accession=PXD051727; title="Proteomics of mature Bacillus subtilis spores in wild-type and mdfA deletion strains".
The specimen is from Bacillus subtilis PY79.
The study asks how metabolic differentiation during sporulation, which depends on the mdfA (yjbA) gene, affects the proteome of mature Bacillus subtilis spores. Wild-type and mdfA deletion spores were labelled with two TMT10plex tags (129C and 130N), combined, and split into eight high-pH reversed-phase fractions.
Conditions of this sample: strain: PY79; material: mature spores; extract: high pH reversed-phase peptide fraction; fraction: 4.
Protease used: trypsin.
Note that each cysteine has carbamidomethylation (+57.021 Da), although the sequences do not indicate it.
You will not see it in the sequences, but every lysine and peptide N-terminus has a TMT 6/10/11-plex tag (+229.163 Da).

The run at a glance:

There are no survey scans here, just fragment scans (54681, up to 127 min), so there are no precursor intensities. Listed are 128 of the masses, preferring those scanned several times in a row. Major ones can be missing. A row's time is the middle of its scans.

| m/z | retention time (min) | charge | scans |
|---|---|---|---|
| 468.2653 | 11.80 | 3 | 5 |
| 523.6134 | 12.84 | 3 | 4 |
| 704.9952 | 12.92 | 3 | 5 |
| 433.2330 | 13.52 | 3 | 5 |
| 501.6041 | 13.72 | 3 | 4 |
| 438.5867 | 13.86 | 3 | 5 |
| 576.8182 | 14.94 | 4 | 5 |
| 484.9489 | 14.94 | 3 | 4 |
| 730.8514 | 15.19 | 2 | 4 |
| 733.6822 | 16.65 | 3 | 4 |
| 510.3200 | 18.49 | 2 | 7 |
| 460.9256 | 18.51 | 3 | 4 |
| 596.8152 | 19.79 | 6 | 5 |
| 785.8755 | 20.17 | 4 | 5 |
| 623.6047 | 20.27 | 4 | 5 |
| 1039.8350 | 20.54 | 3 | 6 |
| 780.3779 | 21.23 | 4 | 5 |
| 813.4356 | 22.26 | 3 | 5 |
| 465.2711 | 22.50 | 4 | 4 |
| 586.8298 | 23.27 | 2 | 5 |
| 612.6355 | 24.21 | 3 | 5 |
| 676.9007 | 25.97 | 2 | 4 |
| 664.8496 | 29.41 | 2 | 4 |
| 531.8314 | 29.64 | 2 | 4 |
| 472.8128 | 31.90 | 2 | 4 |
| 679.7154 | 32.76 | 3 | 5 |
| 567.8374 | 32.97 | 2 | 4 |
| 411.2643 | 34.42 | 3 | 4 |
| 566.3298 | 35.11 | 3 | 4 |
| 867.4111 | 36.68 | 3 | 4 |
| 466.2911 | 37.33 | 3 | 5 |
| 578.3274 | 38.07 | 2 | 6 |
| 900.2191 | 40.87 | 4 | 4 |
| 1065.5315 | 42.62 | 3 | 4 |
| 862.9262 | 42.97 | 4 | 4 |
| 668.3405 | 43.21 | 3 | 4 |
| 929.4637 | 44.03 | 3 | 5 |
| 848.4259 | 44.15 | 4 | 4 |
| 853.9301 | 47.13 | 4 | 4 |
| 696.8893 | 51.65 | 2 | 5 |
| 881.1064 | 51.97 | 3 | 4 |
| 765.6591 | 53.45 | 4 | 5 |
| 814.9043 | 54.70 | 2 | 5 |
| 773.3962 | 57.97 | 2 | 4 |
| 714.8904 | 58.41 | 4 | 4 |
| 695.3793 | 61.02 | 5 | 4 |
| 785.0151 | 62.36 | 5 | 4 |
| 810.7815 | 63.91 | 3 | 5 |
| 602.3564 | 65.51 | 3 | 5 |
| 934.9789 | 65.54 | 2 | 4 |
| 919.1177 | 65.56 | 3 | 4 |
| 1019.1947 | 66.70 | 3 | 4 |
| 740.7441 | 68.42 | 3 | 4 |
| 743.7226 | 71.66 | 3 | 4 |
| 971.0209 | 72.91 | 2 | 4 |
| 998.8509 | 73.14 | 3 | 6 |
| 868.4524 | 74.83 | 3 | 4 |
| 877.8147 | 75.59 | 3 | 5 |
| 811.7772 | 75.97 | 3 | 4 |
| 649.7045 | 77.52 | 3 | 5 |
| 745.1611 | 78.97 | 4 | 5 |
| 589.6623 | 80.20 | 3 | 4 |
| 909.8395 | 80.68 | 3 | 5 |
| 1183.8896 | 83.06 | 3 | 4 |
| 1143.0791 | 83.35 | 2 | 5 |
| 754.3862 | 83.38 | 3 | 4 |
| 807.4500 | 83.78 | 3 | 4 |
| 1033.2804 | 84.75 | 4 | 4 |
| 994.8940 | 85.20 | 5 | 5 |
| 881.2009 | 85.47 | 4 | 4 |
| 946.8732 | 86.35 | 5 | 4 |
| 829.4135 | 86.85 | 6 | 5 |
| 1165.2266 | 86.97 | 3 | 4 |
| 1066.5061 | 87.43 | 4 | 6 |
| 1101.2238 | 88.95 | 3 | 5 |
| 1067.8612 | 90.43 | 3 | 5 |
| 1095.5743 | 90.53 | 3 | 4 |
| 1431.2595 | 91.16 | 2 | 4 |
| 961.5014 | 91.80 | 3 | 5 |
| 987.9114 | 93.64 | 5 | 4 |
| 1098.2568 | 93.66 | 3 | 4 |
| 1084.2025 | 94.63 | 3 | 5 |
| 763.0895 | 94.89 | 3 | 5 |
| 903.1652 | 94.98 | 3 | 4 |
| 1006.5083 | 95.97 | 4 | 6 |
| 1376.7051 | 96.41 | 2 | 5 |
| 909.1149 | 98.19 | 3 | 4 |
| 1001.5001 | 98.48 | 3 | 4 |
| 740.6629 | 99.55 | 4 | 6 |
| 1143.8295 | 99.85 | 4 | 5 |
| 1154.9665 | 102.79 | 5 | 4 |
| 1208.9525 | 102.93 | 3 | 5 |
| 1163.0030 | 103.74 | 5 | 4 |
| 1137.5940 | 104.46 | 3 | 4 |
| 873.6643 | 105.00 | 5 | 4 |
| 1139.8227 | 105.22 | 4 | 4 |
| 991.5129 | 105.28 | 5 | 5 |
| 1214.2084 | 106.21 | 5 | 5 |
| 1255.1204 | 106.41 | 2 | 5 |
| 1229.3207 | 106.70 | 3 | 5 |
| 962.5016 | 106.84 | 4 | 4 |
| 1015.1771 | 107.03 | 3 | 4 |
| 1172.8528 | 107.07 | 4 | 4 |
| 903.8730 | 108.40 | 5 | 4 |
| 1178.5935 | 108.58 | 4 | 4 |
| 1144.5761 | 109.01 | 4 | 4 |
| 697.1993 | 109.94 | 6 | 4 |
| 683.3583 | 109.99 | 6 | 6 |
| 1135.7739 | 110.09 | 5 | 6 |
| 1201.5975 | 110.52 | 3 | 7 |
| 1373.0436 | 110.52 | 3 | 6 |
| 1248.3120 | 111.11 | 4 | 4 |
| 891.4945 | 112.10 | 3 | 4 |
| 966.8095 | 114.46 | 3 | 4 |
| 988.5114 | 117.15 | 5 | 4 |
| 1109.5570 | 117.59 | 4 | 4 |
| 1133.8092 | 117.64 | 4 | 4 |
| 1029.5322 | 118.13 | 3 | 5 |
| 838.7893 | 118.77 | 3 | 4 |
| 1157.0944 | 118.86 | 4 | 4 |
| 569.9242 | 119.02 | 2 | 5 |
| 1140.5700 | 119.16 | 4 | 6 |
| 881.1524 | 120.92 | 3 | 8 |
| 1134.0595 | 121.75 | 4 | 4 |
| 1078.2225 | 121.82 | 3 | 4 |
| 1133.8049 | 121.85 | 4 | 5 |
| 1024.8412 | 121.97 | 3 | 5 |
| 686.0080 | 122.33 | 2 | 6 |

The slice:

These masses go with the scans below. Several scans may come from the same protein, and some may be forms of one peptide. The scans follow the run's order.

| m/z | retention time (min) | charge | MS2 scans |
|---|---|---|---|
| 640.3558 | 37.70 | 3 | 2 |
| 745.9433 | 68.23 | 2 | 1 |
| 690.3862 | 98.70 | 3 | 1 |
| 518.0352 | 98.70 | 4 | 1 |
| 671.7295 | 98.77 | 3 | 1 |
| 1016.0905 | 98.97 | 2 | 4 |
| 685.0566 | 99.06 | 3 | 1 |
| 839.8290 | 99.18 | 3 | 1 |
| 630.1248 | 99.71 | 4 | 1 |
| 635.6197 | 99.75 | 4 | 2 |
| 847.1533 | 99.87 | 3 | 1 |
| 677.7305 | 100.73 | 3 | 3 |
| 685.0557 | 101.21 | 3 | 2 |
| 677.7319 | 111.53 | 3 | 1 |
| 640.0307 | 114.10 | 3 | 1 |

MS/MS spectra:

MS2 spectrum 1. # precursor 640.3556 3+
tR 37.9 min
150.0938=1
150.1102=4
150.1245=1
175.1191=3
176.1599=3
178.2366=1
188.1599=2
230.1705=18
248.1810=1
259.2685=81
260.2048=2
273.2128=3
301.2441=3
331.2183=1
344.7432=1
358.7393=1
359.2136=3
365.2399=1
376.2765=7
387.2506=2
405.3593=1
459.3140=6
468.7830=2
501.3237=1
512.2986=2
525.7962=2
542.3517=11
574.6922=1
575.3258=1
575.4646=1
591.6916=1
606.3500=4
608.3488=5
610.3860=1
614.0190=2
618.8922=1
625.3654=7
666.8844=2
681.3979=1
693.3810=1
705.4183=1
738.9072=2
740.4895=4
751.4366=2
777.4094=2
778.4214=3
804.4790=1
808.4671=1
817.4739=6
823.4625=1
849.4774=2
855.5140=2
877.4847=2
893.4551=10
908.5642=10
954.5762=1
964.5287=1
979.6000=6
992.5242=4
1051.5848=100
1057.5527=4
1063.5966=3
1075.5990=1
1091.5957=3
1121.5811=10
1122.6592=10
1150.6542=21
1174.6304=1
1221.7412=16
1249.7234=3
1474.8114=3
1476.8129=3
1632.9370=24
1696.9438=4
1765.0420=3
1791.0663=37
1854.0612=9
What each peak is: 376.2765 -> y1 | 359.2136 -> b1 | 358.7393 -> b2^2+ | 387.2506 -> b3^2+ | 468.7830 -> b4^2+ | 1051.5848 -> b5 | 1150.6542 -> b6 | 1249.7234 -> b7 | 625.3654 -> b7^2+ | 459.3140 -> y2-CH4SO | 606.3500 -> y3-CH4SO | 705.4183 -> y4-CH4SO | 331.2183 -> a1 | 1122.6592 -> a6 | 693.3810 -> int(KGYD) | 230.1705 -> tag ion
Suggested sequence: EKGYDVVM[Oxidation]M[Oxidation]K
Reliability: very high
From: UPF0180 protein YkuS (ykuS, O34783)

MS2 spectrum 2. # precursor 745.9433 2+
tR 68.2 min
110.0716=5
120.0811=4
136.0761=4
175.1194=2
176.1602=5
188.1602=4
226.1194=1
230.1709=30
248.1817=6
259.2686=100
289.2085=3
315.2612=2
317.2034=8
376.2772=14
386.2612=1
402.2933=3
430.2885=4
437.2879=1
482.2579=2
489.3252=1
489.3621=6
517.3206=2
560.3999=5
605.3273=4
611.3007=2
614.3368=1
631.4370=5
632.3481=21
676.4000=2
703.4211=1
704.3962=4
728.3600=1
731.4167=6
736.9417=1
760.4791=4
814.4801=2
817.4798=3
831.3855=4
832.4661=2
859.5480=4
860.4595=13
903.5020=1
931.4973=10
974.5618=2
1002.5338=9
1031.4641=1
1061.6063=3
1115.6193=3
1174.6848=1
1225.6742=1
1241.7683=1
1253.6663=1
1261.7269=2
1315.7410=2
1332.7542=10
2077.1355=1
What each peak is: 376.2772 -> y1 | 489.3621 -> y2 | 560.3999 -> y3 | 631.4370 -> y4 | 760.4791 -> y5 | 859.5480 -> y6 | 1061.6063 -> y8 | 1174.6848 -> y9 | 317.2034 -> b1 | 430.2885 -> b2 | 517.3206 -> b3 | 632.3481 -> b4 | 731.4167 -> b5 | 860.4595 -> b6 | 931.4973 -> b7 | 1002.5338 -> b8 | 1115.6193 -> b9 | 614.3368 -> b4-H2O | 289.2085 -> a1 | 402.2933 -> a2 | 489.3252 -> a3 | 703.4211 -> a5 | 832.4661 -> a6 | 903.5020 -> a7 | 736.9417 -> parent-H2O^2+ | 230.1709 -> tag ion
Suggested sequence: SLSDVEAALK
Reliability: very high
From: UPF0180 protein YkuS (ykuS, O34783)

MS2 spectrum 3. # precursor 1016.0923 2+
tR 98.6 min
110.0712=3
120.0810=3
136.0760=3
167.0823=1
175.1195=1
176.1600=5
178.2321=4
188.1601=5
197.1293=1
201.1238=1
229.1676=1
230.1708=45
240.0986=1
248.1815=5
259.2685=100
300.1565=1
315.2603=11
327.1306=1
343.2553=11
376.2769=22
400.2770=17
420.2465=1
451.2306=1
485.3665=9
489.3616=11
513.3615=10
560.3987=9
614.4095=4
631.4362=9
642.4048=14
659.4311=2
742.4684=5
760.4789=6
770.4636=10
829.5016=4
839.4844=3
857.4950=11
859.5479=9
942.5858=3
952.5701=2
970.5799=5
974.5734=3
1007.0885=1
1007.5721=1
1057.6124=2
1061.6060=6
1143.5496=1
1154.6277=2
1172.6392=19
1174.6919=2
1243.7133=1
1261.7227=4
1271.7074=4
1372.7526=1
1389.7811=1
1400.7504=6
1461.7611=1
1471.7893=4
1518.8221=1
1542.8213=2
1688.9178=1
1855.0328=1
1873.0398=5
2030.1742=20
Relative to scan 2, this peptide measures about 540.30 Da heavier. Recurring here: scan 2's y1, y2, y3, y4, y5, y6, y8 and y9. Shifted by that mass: that scan's b1 to 857.4950 (b6 here), b2 to 970.5799 (b7 here), b3 to 1057.6124 (b8 here), b4 to 1172.6392 (b9 here), b5 to 1271.7074 (b10 here).
What each peak is: 376.2769 -> y1 | 489.3616 -> y2 | 560.3987 -> y3 | 631.4362 -> y4 | 760.4789 -> y5 | 859.5479 -> y6 | 974.5734 -> y7 | 1061.6060 -> y8 | 1174.6919 -> y9 | 1261.7227 -> y10 | 1389.7811 -> y11 | 1518.8221 -> y12 | 1688.9178 -> y14 | 343.2553 -> b1 | 400.2770 -> b2 | 513.3615 -> b3 | 642.4048 -> b4 | 770.4636 -> b5 | 857.4950 -> b6 | 970.5799 -> b7 | 1057.6124 -> b8 | 1172.6392 -> b9 | 1271.7074 -> b10 | 1400.7504 -> b11 | 1471.7893 -> b12 | 1542.8213 -> b13 | 614.4095 -> y4-NH3 | 742.4684 -> y5-H2O | 1243.7133 -> y10-H2O | 1372.7526 -> y11-NH3 | 839.4844 -> b6-H2O | 952.5701 -> b7-H2O | 1154.6277 -> b9-H2O | 315.2603 -> a1 | 485.3665 -> a3 | 829.5016 -> a6 | 942.5858 -> a7 | 1007.0885 -> parent-H2O^2+ | 1007.5721 -> parent-NH3^2+ | 201.1238 -> int(SL) | 300.1565 -> int(GIE) | 230.1708 -> tag ion
Suggested sequence: IGIEQSLSDVEAALK
Reliability: very high
From: UPF0180 protein YkuS (ykuS, O34783)

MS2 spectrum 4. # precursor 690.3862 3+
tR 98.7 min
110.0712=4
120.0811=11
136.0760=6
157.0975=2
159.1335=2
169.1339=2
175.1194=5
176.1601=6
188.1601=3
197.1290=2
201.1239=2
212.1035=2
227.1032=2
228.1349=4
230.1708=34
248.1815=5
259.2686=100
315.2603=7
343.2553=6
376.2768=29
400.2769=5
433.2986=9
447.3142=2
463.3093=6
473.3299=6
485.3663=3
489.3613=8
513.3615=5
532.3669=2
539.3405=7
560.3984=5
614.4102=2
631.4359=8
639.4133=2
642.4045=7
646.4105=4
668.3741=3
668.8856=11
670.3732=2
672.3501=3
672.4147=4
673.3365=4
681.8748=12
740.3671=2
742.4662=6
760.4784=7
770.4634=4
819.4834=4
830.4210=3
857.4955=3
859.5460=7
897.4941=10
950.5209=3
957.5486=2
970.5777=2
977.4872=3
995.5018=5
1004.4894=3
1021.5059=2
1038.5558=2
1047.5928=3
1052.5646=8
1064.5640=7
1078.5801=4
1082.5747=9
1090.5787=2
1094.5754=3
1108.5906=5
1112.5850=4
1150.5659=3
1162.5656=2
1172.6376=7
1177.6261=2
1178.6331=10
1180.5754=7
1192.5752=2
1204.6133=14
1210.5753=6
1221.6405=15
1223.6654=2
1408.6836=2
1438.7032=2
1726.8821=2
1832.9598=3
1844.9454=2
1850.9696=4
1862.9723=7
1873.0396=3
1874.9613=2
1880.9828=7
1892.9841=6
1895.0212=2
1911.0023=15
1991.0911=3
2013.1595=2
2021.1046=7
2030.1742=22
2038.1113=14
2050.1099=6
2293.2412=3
Against scan 3, the neutral mass is about 37.97 Da heavier. Shared peaks include scan 3's b6, b7, y1, y2, y3, y4, y5 and y6. Moved by the same mass: scan 3's b11 to 1438.7032, y14 to 1726.8821.
What each peak is: 376.2768 -> y1 | 489.3613 -> y2 | 560.3984 -> y3 | 631.4359 -> y4 | 760.4784 -> y5 | 859.5460 -> y6 | 1726.8821 -> y14 | 343.2553 -> b1 | 400.2769 -> b2 | 513.3615 -> b3 | 642.4045 -> b4 | 770.4634 -> b5 | 857.4955 -> b6 | 970.5777 -> b7 | 1438.7032 -> b11 | 614.4102 -> y4-NH3 | 742.4662 -> y5-H2O | 995.5018 -> y7-NH3 | 1192.5752 -> b9-H2O | 315.2603 -> a1 | 485.3663 -> a3 | 230.1708 -> tag ion
Suggested sequence: IGIEQSLSDVEAALK with a potassium ion in place of a proton (+37.956 Da) (unlocalised)
Reliability: high
From: UPF0180 protein YkuS (ykuS, O34783)

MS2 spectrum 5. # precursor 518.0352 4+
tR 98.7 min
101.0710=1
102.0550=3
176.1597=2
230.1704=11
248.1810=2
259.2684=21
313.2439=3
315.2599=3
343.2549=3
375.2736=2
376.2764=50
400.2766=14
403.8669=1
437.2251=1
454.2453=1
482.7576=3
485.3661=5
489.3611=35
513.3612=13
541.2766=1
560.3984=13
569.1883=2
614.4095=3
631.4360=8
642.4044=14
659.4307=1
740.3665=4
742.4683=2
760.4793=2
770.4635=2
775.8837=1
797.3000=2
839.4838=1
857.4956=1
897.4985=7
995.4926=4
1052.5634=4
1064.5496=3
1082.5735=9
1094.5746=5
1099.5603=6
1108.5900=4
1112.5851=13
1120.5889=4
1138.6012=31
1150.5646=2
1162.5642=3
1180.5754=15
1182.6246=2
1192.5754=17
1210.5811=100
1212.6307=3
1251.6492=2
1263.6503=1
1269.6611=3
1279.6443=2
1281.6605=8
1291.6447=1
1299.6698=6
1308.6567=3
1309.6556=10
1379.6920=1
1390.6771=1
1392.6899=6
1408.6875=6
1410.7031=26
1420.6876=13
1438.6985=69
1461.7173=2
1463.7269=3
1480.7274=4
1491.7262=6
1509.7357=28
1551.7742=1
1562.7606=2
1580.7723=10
Compared with scan 3, this peptide measures about 37.94 Da heavier. Shared peaks include that scan's b4, b5, b6, y1, y2, y3, y4 and y5. Moved by the same mass: that scan's b9 to 1210.5811, b10 to 1309.6556, b11 to 1438.6985, b12 to 1509.7357, b13 to 1580.7723.
What each peak is: 376.2764 -> y1 | 489.3611 -> y2 | 560.3984 -> y3 | 631.4360 -> y4 | 760.4793 -> y5 | 1099.5603 -> y8 | 1212.6307 -> y9 | 1299.6698 -> y10 | 343.2549 -> b1 | 400.2766 -> b2 | 513.3612 -> b3 | 642.4044 -> b4 | 770.4635 -> b5 | 857.4956 -> b6 | 1210.5811 -> b9 | 1309.6556 -> b10 | 1438.6985 -> b11 | 1509.7357 -> b12 | 1580.7723 -> b13 | 614.4095 -> y4-NH3 | 742.4683 -> y5-H2O | 995.4926 -> y7-NH3 | 541.2766 -> y8-H2O^2+ | 1281.6605 -> y10-H2O | 1410.7031 -> y11-NH3 | 839.4838 -> b6-H2O | 1192.5754 -> b9-H2O | 1291.6447 -> b10-H2O | 1420.6876 -> b11-H2O | 1491.7262 -> b12-H2O | 1562.7606 -> b13-H2O | 315.2599 -> a1 | 485.3661 -> a3 | 101.0710 -> imm(Q) | 102.0550 -> imm(E) | 230.1704 -> tag ion
Suggested sequence: IGIEQSLSDVEAALK, carrying a calcium ion in place of two protons (+37.947 Da) at an undetermined site
Reliability: high
From: UPF0180 protein YkuS (ykuS, O34783)

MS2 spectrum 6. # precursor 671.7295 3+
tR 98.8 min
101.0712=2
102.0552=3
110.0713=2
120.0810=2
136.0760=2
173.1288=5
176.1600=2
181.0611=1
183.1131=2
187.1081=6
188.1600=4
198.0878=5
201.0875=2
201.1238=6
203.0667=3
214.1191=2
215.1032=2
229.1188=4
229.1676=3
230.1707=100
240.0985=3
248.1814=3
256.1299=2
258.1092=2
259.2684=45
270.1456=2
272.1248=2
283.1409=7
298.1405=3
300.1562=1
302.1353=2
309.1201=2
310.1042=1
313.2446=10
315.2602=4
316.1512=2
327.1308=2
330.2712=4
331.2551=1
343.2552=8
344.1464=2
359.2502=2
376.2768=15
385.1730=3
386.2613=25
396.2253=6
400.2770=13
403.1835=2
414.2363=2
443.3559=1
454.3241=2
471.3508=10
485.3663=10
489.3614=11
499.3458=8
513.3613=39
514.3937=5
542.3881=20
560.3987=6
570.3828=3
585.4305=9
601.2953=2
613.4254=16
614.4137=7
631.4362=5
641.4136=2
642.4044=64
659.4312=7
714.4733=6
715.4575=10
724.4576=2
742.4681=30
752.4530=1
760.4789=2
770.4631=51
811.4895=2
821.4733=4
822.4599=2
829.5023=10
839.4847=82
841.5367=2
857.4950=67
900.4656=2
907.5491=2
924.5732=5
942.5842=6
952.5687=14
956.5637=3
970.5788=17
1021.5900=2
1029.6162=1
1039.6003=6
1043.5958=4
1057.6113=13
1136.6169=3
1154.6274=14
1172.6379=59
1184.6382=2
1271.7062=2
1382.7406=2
Compared with scan 3, the neutral mass is about 18.00 Da lighter. Shared peaks include scan 3's b7, b8, b9, b10, y1, y2, y3 and y4. Moved by the same mass: that scan's b11 to 1382.7406, y5 to 742.4681, y6 to 841.5367, y7 to 956.5637, y8 to 1043.5958.
What each peak is: 376.2768 -> y1 | 489.3614 -> y2 | 560.3987 -> y3 | 631.4362 -> y4 | 742.4681 -> y5 | 841.5367 -> y6 | 956.5637 -> y7 | 1043.5958 -> y8 | 343.2552 -> b1 | 400.2770 -> b2 | 513.3613 -> b3 | 642.4044 -> b4 | 770.4631 -> b5 | 857.4950 -> b6 | 970.5788 -> b7 | 1057.6113 -> b8 | 1172.6379 -> b9 | 1271.7062 -> b10 | 1382.7406 -> b11 | 359.2502 -> y1-NH3 | 471.3508 -> y2-H2O | 542.3881 -> y3-H2O | 613.4254 -> y4-H2O | 614.4137 -> y4-NH3 | 724.4576 -> y5-H2O | 752.4530 -> b5-H2O | 839.4847 -> b6-H2O | 952.5687 -> b7-H2O | 1039.6003 -> b8-H2O | 1154.6274 -> b9-H2O | 315.2602 -> a1 | 485.3663 -> a3 | 829.5023 -> a6 | 942.5842 -> a7 | 1029.6162 -> a8 | 173.1288 -> int(SL-CO) | 183.1131 -> int(SL-H2O) | 187.1081 -> int(DV-CO) | 201.1238 -> int(SL) | 203.0667 -> int(SD) | 215.1032 -> int(DV) | 240.0985 -> int(EQ-H2O) | 258.1092 -> int(EQ) | 298.1405 -> int(LSD-H2O) | 300.1562 -> int(GIE) | 302.1353 -> int(SDV) | 316.1512 -> int(LSD) | 403.1835 -> int(SLSD) | 101.0712 -> imm(Q) | 102.0552 -> imm(E) | 230.1707 -> tag ion
Suggested sequence: IGIEQSLSDVE[Dehydrated]AALK
Reliability: high
From: UPF0180 protein YkuS (ykuS, O34783)

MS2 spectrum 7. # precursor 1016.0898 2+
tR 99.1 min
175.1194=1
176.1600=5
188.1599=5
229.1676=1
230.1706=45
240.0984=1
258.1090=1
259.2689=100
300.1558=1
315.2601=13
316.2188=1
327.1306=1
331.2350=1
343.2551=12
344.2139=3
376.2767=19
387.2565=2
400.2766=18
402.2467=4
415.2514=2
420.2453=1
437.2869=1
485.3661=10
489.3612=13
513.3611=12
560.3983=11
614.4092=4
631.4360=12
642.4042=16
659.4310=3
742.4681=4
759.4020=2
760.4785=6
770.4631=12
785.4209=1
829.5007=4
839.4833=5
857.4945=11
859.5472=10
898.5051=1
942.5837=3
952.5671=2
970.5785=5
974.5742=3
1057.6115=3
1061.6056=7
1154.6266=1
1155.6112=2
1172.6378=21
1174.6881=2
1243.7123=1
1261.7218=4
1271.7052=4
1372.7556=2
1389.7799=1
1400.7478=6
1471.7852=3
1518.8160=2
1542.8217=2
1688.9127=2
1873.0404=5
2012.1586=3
The same precursor as scan 3. Shared peaks include scan 3's y5, y6, y7, y8, y9, y10, y11 and y12.
What each peak is: 376.2767 -> y1 | 489.3612 -> y2 | 560.3983 -> y3 | 631.4360 -> y4 | 760.4785 -> y5 | 859.5472 -> y6 | 974.5742 -> y7 | 1061.6056 -> y8 | 1174.6881 -> y9 | 1261.7218 -> y10 | 1389.7799 -> y11 | 1518.8160 -> y12 | 343.2551 -> b1 | 400.2766 -> b2 | 513.3611 -> b3 | 642.4042 -> b4 | 770.4631 -> b5 | 857.4945 -> b6 | 970.5785 -> b7 | 1057.6115 -> b8 | 1172.6378 -> b9 | 1271.7052 -> b10 | 1400.7478 -> b11 | 1471.7852 -> b12 | 1542.8217 -> b13 | 614.4092 -> y4-NH3 | 742.4681 -> y5-H2O | 1243.7123 -> y10-H2O | 1372.7556 -> y11-NH3 | 839.4833 -> b6-H2O | 952.5671 -> b7-H2O | 1154.6266 -> b9-H2O | 1155.6112 -> b9-NH3 | 315.2601 -> a1 | 485.3661 -> a3 | 829.5007 -> a6 | 942.5837 -> a7 | 240.0984 -> int(EQ-H2O) | 258.1090 -> int(EQ) | 300.1558 -> int(GIE) | 230.1706 -> tag ion
Suggested sequence: IGIEQSLSDVEAALK
Reliability: very high
From: UPF0180 protein YkuS (ykuS, O34783)

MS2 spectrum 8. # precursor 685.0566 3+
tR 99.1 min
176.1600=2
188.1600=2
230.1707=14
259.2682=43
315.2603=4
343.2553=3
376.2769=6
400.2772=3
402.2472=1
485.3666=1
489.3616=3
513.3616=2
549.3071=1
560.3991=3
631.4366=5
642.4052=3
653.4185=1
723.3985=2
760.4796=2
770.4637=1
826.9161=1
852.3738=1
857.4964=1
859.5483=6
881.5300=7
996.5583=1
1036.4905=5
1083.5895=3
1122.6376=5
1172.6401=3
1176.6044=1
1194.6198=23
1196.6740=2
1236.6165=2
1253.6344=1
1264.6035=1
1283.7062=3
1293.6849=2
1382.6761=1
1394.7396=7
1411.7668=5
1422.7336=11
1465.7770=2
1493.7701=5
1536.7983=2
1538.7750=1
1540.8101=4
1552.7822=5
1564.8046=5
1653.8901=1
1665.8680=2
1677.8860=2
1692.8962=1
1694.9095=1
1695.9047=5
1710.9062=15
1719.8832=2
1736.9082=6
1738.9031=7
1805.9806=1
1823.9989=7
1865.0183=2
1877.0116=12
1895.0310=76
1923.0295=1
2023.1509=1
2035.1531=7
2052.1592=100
Compared with scan 3, the neutral mass is about 21.98 Da heavier. Recurring here: scan 3's b5, b6, y1, y2, y3, y4, y5 and y6. Moved by the same mass: scan 3's b9 to 1194.6198, b10 to 1293.6849, b11 to 1422.7336, b12 to 1493.7701, b13 to 1564.8046.
What each peak is: 376.2769 -> y1 | 489.3616 -> y2 | 560.3991 -> y3 | 631.4366 -> y4 | 760.4796 -> y5 | 859.5483 -> y6 | 996.5583 -> y7 | 1083.5895 -> y8 | 1196.6740 -> y9 | 1283.7062 -> y10 | 1411.7668 -> y11 | 1540.8101 -> y12 | 1653.8901 -> y13 | 1710.9062 -> y14 | 343.2553 -> b1 | 400.2772 -> b2 | 513.3616 -> b3 | 642.4052 -> b4 | 770.4637 -> b5 | 857.4964 -> b6 | 1194.6198 -> b9 | 1293.6849 -> b10 | 1422.7336 -> b11 | 1493.7701 -> b12 | 1564.8046 -> b13 | 1677.8860 -> b14 | 1394.7396 -> y11-NH3 | 1692.8962 -> y14-H2O | 1176.6044 -> b9-H2O | 315.2603 -> a1 | 485.3666 -> a3 | 1465.7770 -> a12 | 230.1707 -> tag ion
Suggested sequence: IGIEQSLSDVEAALK with a sodium ion in place of a proton (+21.982 Da) (unlocalised)
Reliability: high
From: UPF0180 protein YkuS (ykuS, O34783)

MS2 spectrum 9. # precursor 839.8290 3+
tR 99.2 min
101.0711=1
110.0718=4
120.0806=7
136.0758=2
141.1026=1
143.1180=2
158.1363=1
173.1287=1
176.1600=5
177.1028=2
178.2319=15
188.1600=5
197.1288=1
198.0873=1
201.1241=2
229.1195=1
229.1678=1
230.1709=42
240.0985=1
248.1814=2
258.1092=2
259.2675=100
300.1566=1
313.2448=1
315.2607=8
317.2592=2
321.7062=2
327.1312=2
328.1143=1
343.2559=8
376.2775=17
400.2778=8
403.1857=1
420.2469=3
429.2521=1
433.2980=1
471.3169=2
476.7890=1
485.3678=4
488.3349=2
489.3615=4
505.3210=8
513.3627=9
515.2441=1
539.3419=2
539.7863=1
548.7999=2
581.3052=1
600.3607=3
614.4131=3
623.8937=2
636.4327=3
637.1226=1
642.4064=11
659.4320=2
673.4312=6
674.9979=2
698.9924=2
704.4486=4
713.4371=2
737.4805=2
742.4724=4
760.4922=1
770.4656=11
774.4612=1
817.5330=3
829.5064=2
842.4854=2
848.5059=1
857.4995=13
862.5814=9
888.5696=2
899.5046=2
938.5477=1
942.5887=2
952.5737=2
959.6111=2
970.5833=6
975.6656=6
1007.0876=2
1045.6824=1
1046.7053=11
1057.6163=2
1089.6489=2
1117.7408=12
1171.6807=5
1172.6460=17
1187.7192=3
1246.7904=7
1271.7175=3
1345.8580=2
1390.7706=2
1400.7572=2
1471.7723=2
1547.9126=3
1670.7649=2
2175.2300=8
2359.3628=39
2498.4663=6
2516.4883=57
Compared with scan 3, this peptide measures about 486.30 Da heavier. Shared peaks include that scan's b5, b6, b7, b8, b9, b10, b11 and y1. Moved by the same mass: scan 3's y2 to 975.6656 (y4 here), y3 to 1046.7053 (y5 here), y4 to 1117.7408 (y6 here), y5 to 1246.7904 (y7 here), y6 to 1345.8580 (y8 here).
What each peak is: 376.2775 -> y1 | 505.3210 -> y2 | 862.5814 -> y3 | 975.6656 -> y4 | 488.3349 -> y4^2+ | 1046.7053 -> y5 | 1117.7408 -> y6 | 1246.7904 -> y7 | 623.8937 -> y7^2+ | 1345.8580 -> y8 | 673.4312 -> y8^2+ | 1547.9126 -> y10 | 774.4612 -> y10^2+ | 938.5477 -> y13^2+ | 2175.2300 -> y16 | 343.2559 -> b1 | 400.2778 -> b2 | 513.3627 -> b3 | 642.4064 -> b4 | 770.4656 -> b5 | 857.4995 -> b6 | 970.5833 -> b7 | 1057.6163 -> b8 | 1172.6460 -> b9 | 1271.7175 -> b10 | 1400.7572 -> b11 | 1007.0876 -> b15^2+ | 952.5737 -> b7-H2O | 315.2607 -> a1 | 485.3678 -> a3 | 614.4131 -> a4 | 742.4724 -> a5 | 829.5064 -> a6 | 942.5887 -> a7 | 300.1566 -> int(GIE) | 403.1857 -> int(SLSD) | 101.0711 -> imm(Q) | 230.1709 -> tag ion
Suggested sequence: IGIEQSLSDVEAALKEK
Reliability: very high
From: UPF0180 protein YkuS (ykuS, O34783)

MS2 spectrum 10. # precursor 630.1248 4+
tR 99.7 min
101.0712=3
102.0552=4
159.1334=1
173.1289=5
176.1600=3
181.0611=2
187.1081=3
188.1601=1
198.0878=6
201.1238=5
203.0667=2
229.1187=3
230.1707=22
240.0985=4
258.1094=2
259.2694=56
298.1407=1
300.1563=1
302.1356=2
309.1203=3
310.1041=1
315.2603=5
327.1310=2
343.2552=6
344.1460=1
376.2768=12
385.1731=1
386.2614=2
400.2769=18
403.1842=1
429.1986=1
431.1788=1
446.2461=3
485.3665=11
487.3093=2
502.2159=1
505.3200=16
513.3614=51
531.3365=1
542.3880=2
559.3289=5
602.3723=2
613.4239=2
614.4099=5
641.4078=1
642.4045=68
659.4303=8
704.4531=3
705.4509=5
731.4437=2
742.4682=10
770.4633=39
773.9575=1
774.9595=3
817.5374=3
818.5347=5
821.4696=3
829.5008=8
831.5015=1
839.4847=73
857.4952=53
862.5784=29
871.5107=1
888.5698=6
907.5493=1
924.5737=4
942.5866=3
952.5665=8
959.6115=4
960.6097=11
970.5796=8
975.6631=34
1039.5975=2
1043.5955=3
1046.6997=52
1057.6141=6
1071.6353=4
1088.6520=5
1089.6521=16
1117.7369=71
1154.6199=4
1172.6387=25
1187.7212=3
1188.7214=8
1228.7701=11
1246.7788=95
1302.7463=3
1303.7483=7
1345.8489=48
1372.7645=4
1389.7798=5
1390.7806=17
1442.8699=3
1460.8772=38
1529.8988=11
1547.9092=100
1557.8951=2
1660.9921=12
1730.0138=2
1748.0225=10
The same neutral mass as scan 9, in a different charge state. The peaks in common include scan 9's y2, y3, y4, y5, y6, y7, y8 and y10.
What each peak is: 376.2768 -> y1 | 505.3200 -> y2 | 862.5784 -> y3 | 975.6631 -> y4 | 1046.6997 -> y5 | 1117.7369 -> y6 | 1246.7788 -> y7 | 1345.8489 -> y8 | 1460.8772 -> y9 | 1547.9092 -> y10 | 1660.9921 -> y11 | 1748.0225 -> y12 | 343.2552 -> b1 | 400.2769 -> b2 | 513.3614 -> b3 | 642.4045 -> b4 | 770.4633 -> b5 | 857.4952 -> b6 | 970.5796 -> b7 | 1057.6141 -> b8 | 1172.6387 -> b9 | 487.3093 -> y2-H2O | 1228.7701 -> y7-H2O | 1442.8699 -> y9-H2O | 1529.8988 -> y10-H2O | 1730.0138 -> y12-H2O | 839.4847 -> b6-H2O | 952.5665 -> b7-H2O | 1039.5975 -> b8-H2O | 1154.6199 -> b9-H2O | 315.2603 -> a1 | 485.3665 -> a3 | 614.4099 -> a4 | 742.4682 -> a5 | 829.5008 -> a6 | 942.5866 -> a7 | 173.1289 -> int(SL-CO) | 201.1238 -> int(SL) | 203.0667 -> int(SD) | 229.1187 -> int(VE) | 240.0985 -> int(EQ-H2O) | 258.1094 -> int(EQ) | 300.1563 -> int(GIE) | 302.1356 -> int(SDV) | 344.1460 -> int(DVE) | 403.1842 -> int(SLSD) | 431.1788 -> int(SDVE) | 542.3880 -> int(ALK) | 613.4239 -> int(AALK) | 101.0712 -> imm(Q) | 102.0552 -> imm(E) | 230.1707 -> tag ion
Suggested sequence: IGIEQSLSDVEAALKEK
Reliability: very high
From: UPF0180 protein YkuS (ykuS, O34783)

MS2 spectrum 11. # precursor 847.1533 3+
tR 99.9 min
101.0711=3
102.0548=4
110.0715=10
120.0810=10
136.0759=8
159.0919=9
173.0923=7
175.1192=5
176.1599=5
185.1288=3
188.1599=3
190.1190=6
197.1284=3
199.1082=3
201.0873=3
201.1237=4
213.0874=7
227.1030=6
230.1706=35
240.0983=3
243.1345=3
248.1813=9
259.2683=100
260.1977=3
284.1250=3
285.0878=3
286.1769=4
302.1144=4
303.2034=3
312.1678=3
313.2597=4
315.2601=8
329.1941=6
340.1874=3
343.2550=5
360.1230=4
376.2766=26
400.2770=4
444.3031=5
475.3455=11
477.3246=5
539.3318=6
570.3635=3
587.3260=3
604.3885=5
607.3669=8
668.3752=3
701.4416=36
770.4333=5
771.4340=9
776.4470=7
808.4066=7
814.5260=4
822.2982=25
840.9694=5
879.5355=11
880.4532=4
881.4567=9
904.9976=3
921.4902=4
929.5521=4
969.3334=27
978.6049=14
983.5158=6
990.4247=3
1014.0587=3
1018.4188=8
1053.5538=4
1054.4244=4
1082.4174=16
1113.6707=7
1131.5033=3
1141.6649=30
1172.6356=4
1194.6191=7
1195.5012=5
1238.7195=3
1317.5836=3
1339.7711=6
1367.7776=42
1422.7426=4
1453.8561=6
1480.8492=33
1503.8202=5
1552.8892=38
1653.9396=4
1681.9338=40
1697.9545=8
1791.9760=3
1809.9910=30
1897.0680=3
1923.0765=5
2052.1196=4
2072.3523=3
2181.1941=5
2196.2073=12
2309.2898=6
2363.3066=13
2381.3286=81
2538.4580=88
What each peak is: none made
Suggested sequence: none found

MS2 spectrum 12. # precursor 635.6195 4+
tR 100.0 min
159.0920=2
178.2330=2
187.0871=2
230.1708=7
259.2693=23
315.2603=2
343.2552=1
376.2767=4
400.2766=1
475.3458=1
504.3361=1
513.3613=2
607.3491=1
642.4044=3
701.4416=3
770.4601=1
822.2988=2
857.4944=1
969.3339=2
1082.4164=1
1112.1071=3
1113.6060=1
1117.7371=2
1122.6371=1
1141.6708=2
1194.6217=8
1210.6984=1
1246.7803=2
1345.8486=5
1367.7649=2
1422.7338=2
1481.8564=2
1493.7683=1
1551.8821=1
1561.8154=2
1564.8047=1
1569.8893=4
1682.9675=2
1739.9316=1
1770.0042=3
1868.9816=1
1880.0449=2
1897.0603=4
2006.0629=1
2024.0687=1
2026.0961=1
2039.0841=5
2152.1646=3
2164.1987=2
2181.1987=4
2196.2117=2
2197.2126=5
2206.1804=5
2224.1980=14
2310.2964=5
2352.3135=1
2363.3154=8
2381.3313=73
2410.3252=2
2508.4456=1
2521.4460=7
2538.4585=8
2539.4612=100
Relative to scan 10, the neutral mass is about 21.98 Da heavier. Recurring here: scan 10's b3, b4, b5, b6, y1, y6, y7 and y8. Moved by the same mass: that scan's b9 to 1194.6217, y10 to 1569.8893, y11 to 1682.9675, y12 to 1770.0042.
What each peak is: 376.2767 -> y1 | 1117.7371 -> y6 | 1246.7803 -> y7 | 1345.8486 -> y8 | 1569.8893 -> y10 | 1682.9675 -> y11 | 1770.0042 -> y12 | 2197.2126 -> y16 | 343.2552 -> b1 | 400.2766 -> b2 | 513.3613 -> b3 | 642.4044 -> b4 | 770.4601 -> b5 | 857.4944 -> b6 | 1194.6217 -> b9 | 1422.7338 -> b11 | 1493.7683 -> b12 | 1564.8047 -> b13 | 2164.1987 -> b16 | 1551.8821 -> y10-H2O | 1880.0449 -> y13-H2O | 315.2603 -> a1 | 2539.4612 -> parent | 230.1708 -> tag ion
Suggested sequence: IGIEQSLSDVEAALKEK, carrying a sodium ion in place of a proton (+21.982 Da) at an undetermined site
Reliability: high
From: UPF0180 protein YkuS (ykuS, O34783)

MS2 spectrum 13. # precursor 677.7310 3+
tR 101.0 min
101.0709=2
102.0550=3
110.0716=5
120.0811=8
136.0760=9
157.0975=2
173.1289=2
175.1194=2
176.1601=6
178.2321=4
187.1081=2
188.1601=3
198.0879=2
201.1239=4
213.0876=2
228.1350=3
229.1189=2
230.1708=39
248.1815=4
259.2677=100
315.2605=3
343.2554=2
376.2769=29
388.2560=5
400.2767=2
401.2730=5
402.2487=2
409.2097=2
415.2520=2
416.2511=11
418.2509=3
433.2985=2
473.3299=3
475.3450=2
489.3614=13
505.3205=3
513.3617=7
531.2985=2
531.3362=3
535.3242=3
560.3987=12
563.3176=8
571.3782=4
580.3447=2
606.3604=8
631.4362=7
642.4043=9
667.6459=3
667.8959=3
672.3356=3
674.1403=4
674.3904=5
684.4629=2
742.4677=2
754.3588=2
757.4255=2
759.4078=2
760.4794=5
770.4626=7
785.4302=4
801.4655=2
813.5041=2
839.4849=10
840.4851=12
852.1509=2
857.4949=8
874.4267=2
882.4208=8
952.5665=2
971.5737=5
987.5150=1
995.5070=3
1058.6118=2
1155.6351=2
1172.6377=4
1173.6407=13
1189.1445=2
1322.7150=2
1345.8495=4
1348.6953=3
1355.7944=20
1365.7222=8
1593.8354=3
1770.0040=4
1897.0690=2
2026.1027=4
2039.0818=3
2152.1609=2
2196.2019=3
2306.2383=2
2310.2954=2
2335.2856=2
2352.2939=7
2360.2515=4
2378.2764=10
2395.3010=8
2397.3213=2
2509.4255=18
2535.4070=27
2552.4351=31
Same neutral mass as scan 3, at another charge, but 2 min later. Shared peaks include that scan's b5, b6, b9, y1, y2, y3, y4 and y5.
What each peak is: 376.2769 -> y1 | 489.3614 -> y2 | 560.3987 -> y3 | 631.4362 -> y4 | 760.4794 -> y5 | 343.2554 -> b1 | 400.2767 -> b2 | 513.3617 -> b3 | 642.4043 -> b4 | 770.4626 -> b5 | 857.4949 -> b6 | 1172.6377 -> b9 | 742.4677 -> y5-H2O | 839.4849 -> b6-H2O | 952.5665 -> b7-H2O | 315.2605 -> a1 | 101.0709 -> imm(Q) | 102.0550 -> imm(E) | 230.1708 -> tag ion
Suggested sequence: IGIEQSLSDVEAALK
Reliability: very high
From: UPF0180 protein YkuS (ykuS, O34783)

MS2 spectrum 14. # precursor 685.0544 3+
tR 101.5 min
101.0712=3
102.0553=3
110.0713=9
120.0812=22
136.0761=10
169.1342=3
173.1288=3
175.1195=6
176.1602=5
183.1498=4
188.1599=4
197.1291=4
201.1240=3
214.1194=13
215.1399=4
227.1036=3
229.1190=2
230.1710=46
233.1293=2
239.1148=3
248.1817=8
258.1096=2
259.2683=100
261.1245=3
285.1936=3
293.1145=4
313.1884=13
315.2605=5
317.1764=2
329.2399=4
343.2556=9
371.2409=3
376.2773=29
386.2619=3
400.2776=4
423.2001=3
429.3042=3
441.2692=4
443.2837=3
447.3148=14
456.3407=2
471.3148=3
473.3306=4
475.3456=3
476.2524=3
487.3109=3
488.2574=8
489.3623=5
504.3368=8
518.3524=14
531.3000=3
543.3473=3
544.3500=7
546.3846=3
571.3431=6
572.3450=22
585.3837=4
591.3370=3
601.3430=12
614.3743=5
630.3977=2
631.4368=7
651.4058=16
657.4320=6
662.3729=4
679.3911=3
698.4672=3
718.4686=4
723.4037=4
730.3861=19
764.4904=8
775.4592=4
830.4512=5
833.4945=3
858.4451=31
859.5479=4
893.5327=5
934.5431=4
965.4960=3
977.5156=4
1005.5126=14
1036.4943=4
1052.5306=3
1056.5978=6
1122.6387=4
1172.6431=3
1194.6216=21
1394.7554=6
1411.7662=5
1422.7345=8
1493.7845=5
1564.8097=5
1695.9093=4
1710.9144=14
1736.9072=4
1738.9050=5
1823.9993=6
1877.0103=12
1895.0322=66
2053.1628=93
What each peak is: 447.3148 -> y2 | 518.3524 -> y3 | 631.4368 -> y4 | 718.4686 -> y5 | 833.4945 -> y6 | 934.5431 -> y7 | 488.2574 -> b2 | 601.3430 -> b3 | 730.3861 -> b4 | 858.4451 -> b5 | 1005.5126 -> b6 | 429.3042 -> y2-H2O | 830.4512 -> a5 | 977.5156 -> a6 | 101.0712 -> imm(Q) | 102.0553 -> imm(E) | 120.0812 -> imm(F) | 230.1710 -> tag ion
Suggested sequence: EEIEQFLTDSLAKA at M+1
Reliability: high

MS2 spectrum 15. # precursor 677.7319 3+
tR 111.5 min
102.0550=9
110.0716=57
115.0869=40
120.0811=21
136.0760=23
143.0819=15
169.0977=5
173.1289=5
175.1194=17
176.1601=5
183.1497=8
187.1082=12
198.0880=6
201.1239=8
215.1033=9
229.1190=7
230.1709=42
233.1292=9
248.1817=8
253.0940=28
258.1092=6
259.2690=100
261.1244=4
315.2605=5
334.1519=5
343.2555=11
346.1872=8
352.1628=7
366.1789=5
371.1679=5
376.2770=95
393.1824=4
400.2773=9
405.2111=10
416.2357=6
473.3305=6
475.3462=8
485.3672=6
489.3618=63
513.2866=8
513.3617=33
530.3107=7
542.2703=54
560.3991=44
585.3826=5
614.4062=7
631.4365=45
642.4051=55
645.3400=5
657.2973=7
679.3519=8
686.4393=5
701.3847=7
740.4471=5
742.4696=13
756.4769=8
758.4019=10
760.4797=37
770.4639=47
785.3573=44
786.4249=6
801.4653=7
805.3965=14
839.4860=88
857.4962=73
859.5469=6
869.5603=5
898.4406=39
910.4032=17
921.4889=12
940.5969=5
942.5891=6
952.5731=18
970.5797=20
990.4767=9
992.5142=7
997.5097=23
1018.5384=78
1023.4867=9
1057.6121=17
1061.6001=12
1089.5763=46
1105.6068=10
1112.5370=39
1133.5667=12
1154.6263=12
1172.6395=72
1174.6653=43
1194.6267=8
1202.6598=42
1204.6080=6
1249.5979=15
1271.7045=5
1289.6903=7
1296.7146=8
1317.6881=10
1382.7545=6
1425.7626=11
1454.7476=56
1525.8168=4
Same precursor as scan 13, but 11 min later. The peaks in common include scan 13's b5, b6, b9, y1, y2, y3, y4 and y5.
What each peak is: 376.2770 -> y1 | 489.3618 -> y2 | 560.3991 -> y3 | 631.4365 -> y4 | 760.4797 -> y5 | 859.5469 -> y6 | 1061.6001 -> y8 | 343.2555 -> b1 | 400.2773 -> b2 | 513.3617 -> b3 | 642.4051 -> b4 | 770.4639 -> b5 | 857.4962 -> b6 | 970.5797 -> b7 | 1057.6121 -> b8 | 1172.6395 -> b9 | 1271.7045 -> b10 | 614.4062 -> y4-NH3 | 742.4696 -> y5-H2O | 839.4860 -> b6-H2O | 952.5731 -> b7-H2O | 1154.6263 -> b9-H2O | 315.2605 -> a1 | 485.3672 -> a3 | 942.5891 -> a7 | 115.0869 -> int(AA-CO) | 143.0819 -> int(AA) | 173.1289 -> int(SL-CO) | 187.1082 -> int(DV-CO) | 201.1239 -> int(SL) | 215.1033 -> int(DV) | 229.1190 -> int(VE) | 258.1092 -> int(EQ) | 102.0550 -> imm(E) | 230.1709 -> tag ion
Suggested sequence: IGIEQSLSDVEAALK
Reliability: very high
From: UPF0180 protein YkuS (ykuS, O34783)

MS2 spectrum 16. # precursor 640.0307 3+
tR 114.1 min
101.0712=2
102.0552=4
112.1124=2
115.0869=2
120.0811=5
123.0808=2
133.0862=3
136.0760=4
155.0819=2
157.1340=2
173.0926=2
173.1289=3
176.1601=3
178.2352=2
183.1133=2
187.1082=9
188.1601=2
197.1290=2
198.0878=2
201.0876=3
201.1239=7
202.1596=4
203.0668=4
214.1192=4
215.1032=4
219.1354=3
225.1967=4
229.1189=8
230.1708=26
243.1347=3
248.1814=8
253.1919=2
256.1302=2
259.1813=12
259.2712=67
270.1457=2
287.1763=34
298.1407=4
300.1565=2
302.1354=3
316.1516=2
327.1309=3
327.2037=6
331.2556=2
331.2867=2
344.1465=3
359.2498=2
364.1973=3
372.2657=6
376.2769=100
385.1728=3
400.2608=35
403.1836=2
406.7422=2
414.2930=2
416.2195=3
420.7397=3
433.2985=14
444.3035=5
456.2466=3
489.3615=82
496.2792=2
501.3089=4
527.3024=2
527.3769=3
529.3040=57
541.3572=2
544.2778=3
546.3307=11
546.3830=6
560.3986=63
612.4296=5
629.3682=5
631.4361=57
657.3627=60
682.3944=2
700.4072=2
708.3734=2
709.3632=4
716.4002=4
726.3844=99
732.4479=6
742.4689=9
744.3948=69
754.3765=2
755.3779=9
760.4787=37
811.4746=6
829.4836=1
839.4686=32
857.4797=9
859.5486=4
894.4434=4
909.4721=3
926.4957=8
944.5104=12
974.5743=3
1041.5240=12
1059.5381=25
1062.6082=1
Against scan 7, this peptide measures about 113.09 Da lighter. Shared peaks include scan 7's y1, y2, y3, y4, y5, y6 and y7.
What each peak is: 376.2769 -> y1 | 489.3615 -> y2 | 560.3986 -> y3 | 631.4361 -> y4 | 760.4787 -> y5 | 859.5486 -> y6 | 974.5743 -> y7 | 359.2498 -> y1-NH3 | 742.4689 -> y5-H2O | 173.0926 -> int(EA-CO) | 173.1289 -> int(SL-CO) | 183.1133 -> int(SL-H2O) | 187.1082 -> int(DV-CO) | 201.0876 -> int(EA) | 201.1239 -> int(SL) | 203.0668 -> int(SD) | 215.1032 -> int(DV) | 229.1189 -> int(VE) | 243.1347 -> int(IE) | 298.1407 -> int(LSD-H2O) | 300.1565 -> int(VEA) | 302.1354 -> int(SDV) | 316.1516 -> int(LSD) | 344.1465 -> int(DVE) | 403.1836 -> int(SLSD) | 101.0712 -> imm(Q) | 102.0552 -> imm(E) | 230.1708 -> tag ion
Suggested sequence: GIEQSLSDVEAALK
Reliability: very high
From: UPF0180 protein YkuS (ykuS, O34783)

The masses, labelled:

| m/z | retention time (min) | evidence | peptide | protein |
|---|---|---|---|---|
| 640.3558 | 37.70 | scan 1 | EKGYDVVM[Oxidation]M[Oxidation]K | ykuS |
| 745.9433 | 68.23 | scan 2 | SLSDVEAALK | ykuS |
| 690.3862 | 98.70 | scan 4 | IGIEQSLSDVEAALK + a potassium ion in place of a proton (+37.956 Da) (site open) | ykuS |
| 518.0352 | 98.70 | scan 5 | IGIEQSLSDVEAALK plus a calcium ion in place of two protons (+37.947 Da), site not determined | ykuS |
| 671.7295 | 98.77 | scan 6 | IGIEQSLSDVE[Dehydrated]AALK | ykuS |
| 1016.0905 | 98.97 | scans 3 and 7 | IGIEQSLSDVEAALK | ykuS |
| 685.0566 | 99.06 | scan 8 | IGIEQSLSDVEAALK + a sodium ion in place of a proton (+21.982 Da) (site open) | ykuS |
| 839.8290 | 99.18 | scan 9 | IGIEQSLSDVEAALKEK | ykuS |
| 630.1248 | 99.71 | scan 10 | IGIEQSLSDVEAALKEK | ykuS |
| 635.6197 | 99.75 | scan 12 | IGIEQSLSDVEAALKEK with a sodium ion in place of a proton (+21.982 Da) (unlocalised) | ykuS |
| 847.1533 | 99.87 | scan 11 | unassigned | - |
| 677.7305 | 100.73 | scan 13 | IGIEQSLSDVEAALK | ykuS |
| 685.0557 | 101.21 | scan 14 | EEIEQFLTDSLAKA at M+1 | - |
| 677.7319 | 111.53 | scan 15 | IGIEQSLSDVEAALK | ykuS |
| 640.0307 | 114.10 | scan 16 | GIEQSLSDVEAALK | ykuS |

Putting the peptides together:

- Scans 1, 2, 3, 4, 5, 6, 7, 8, 9, 10, 12, 13, 15 and 16: 5 peptides of UPF0180 protein YkuS (ykuS, O34783). These scans cover residues 5-29 of its 81 residues.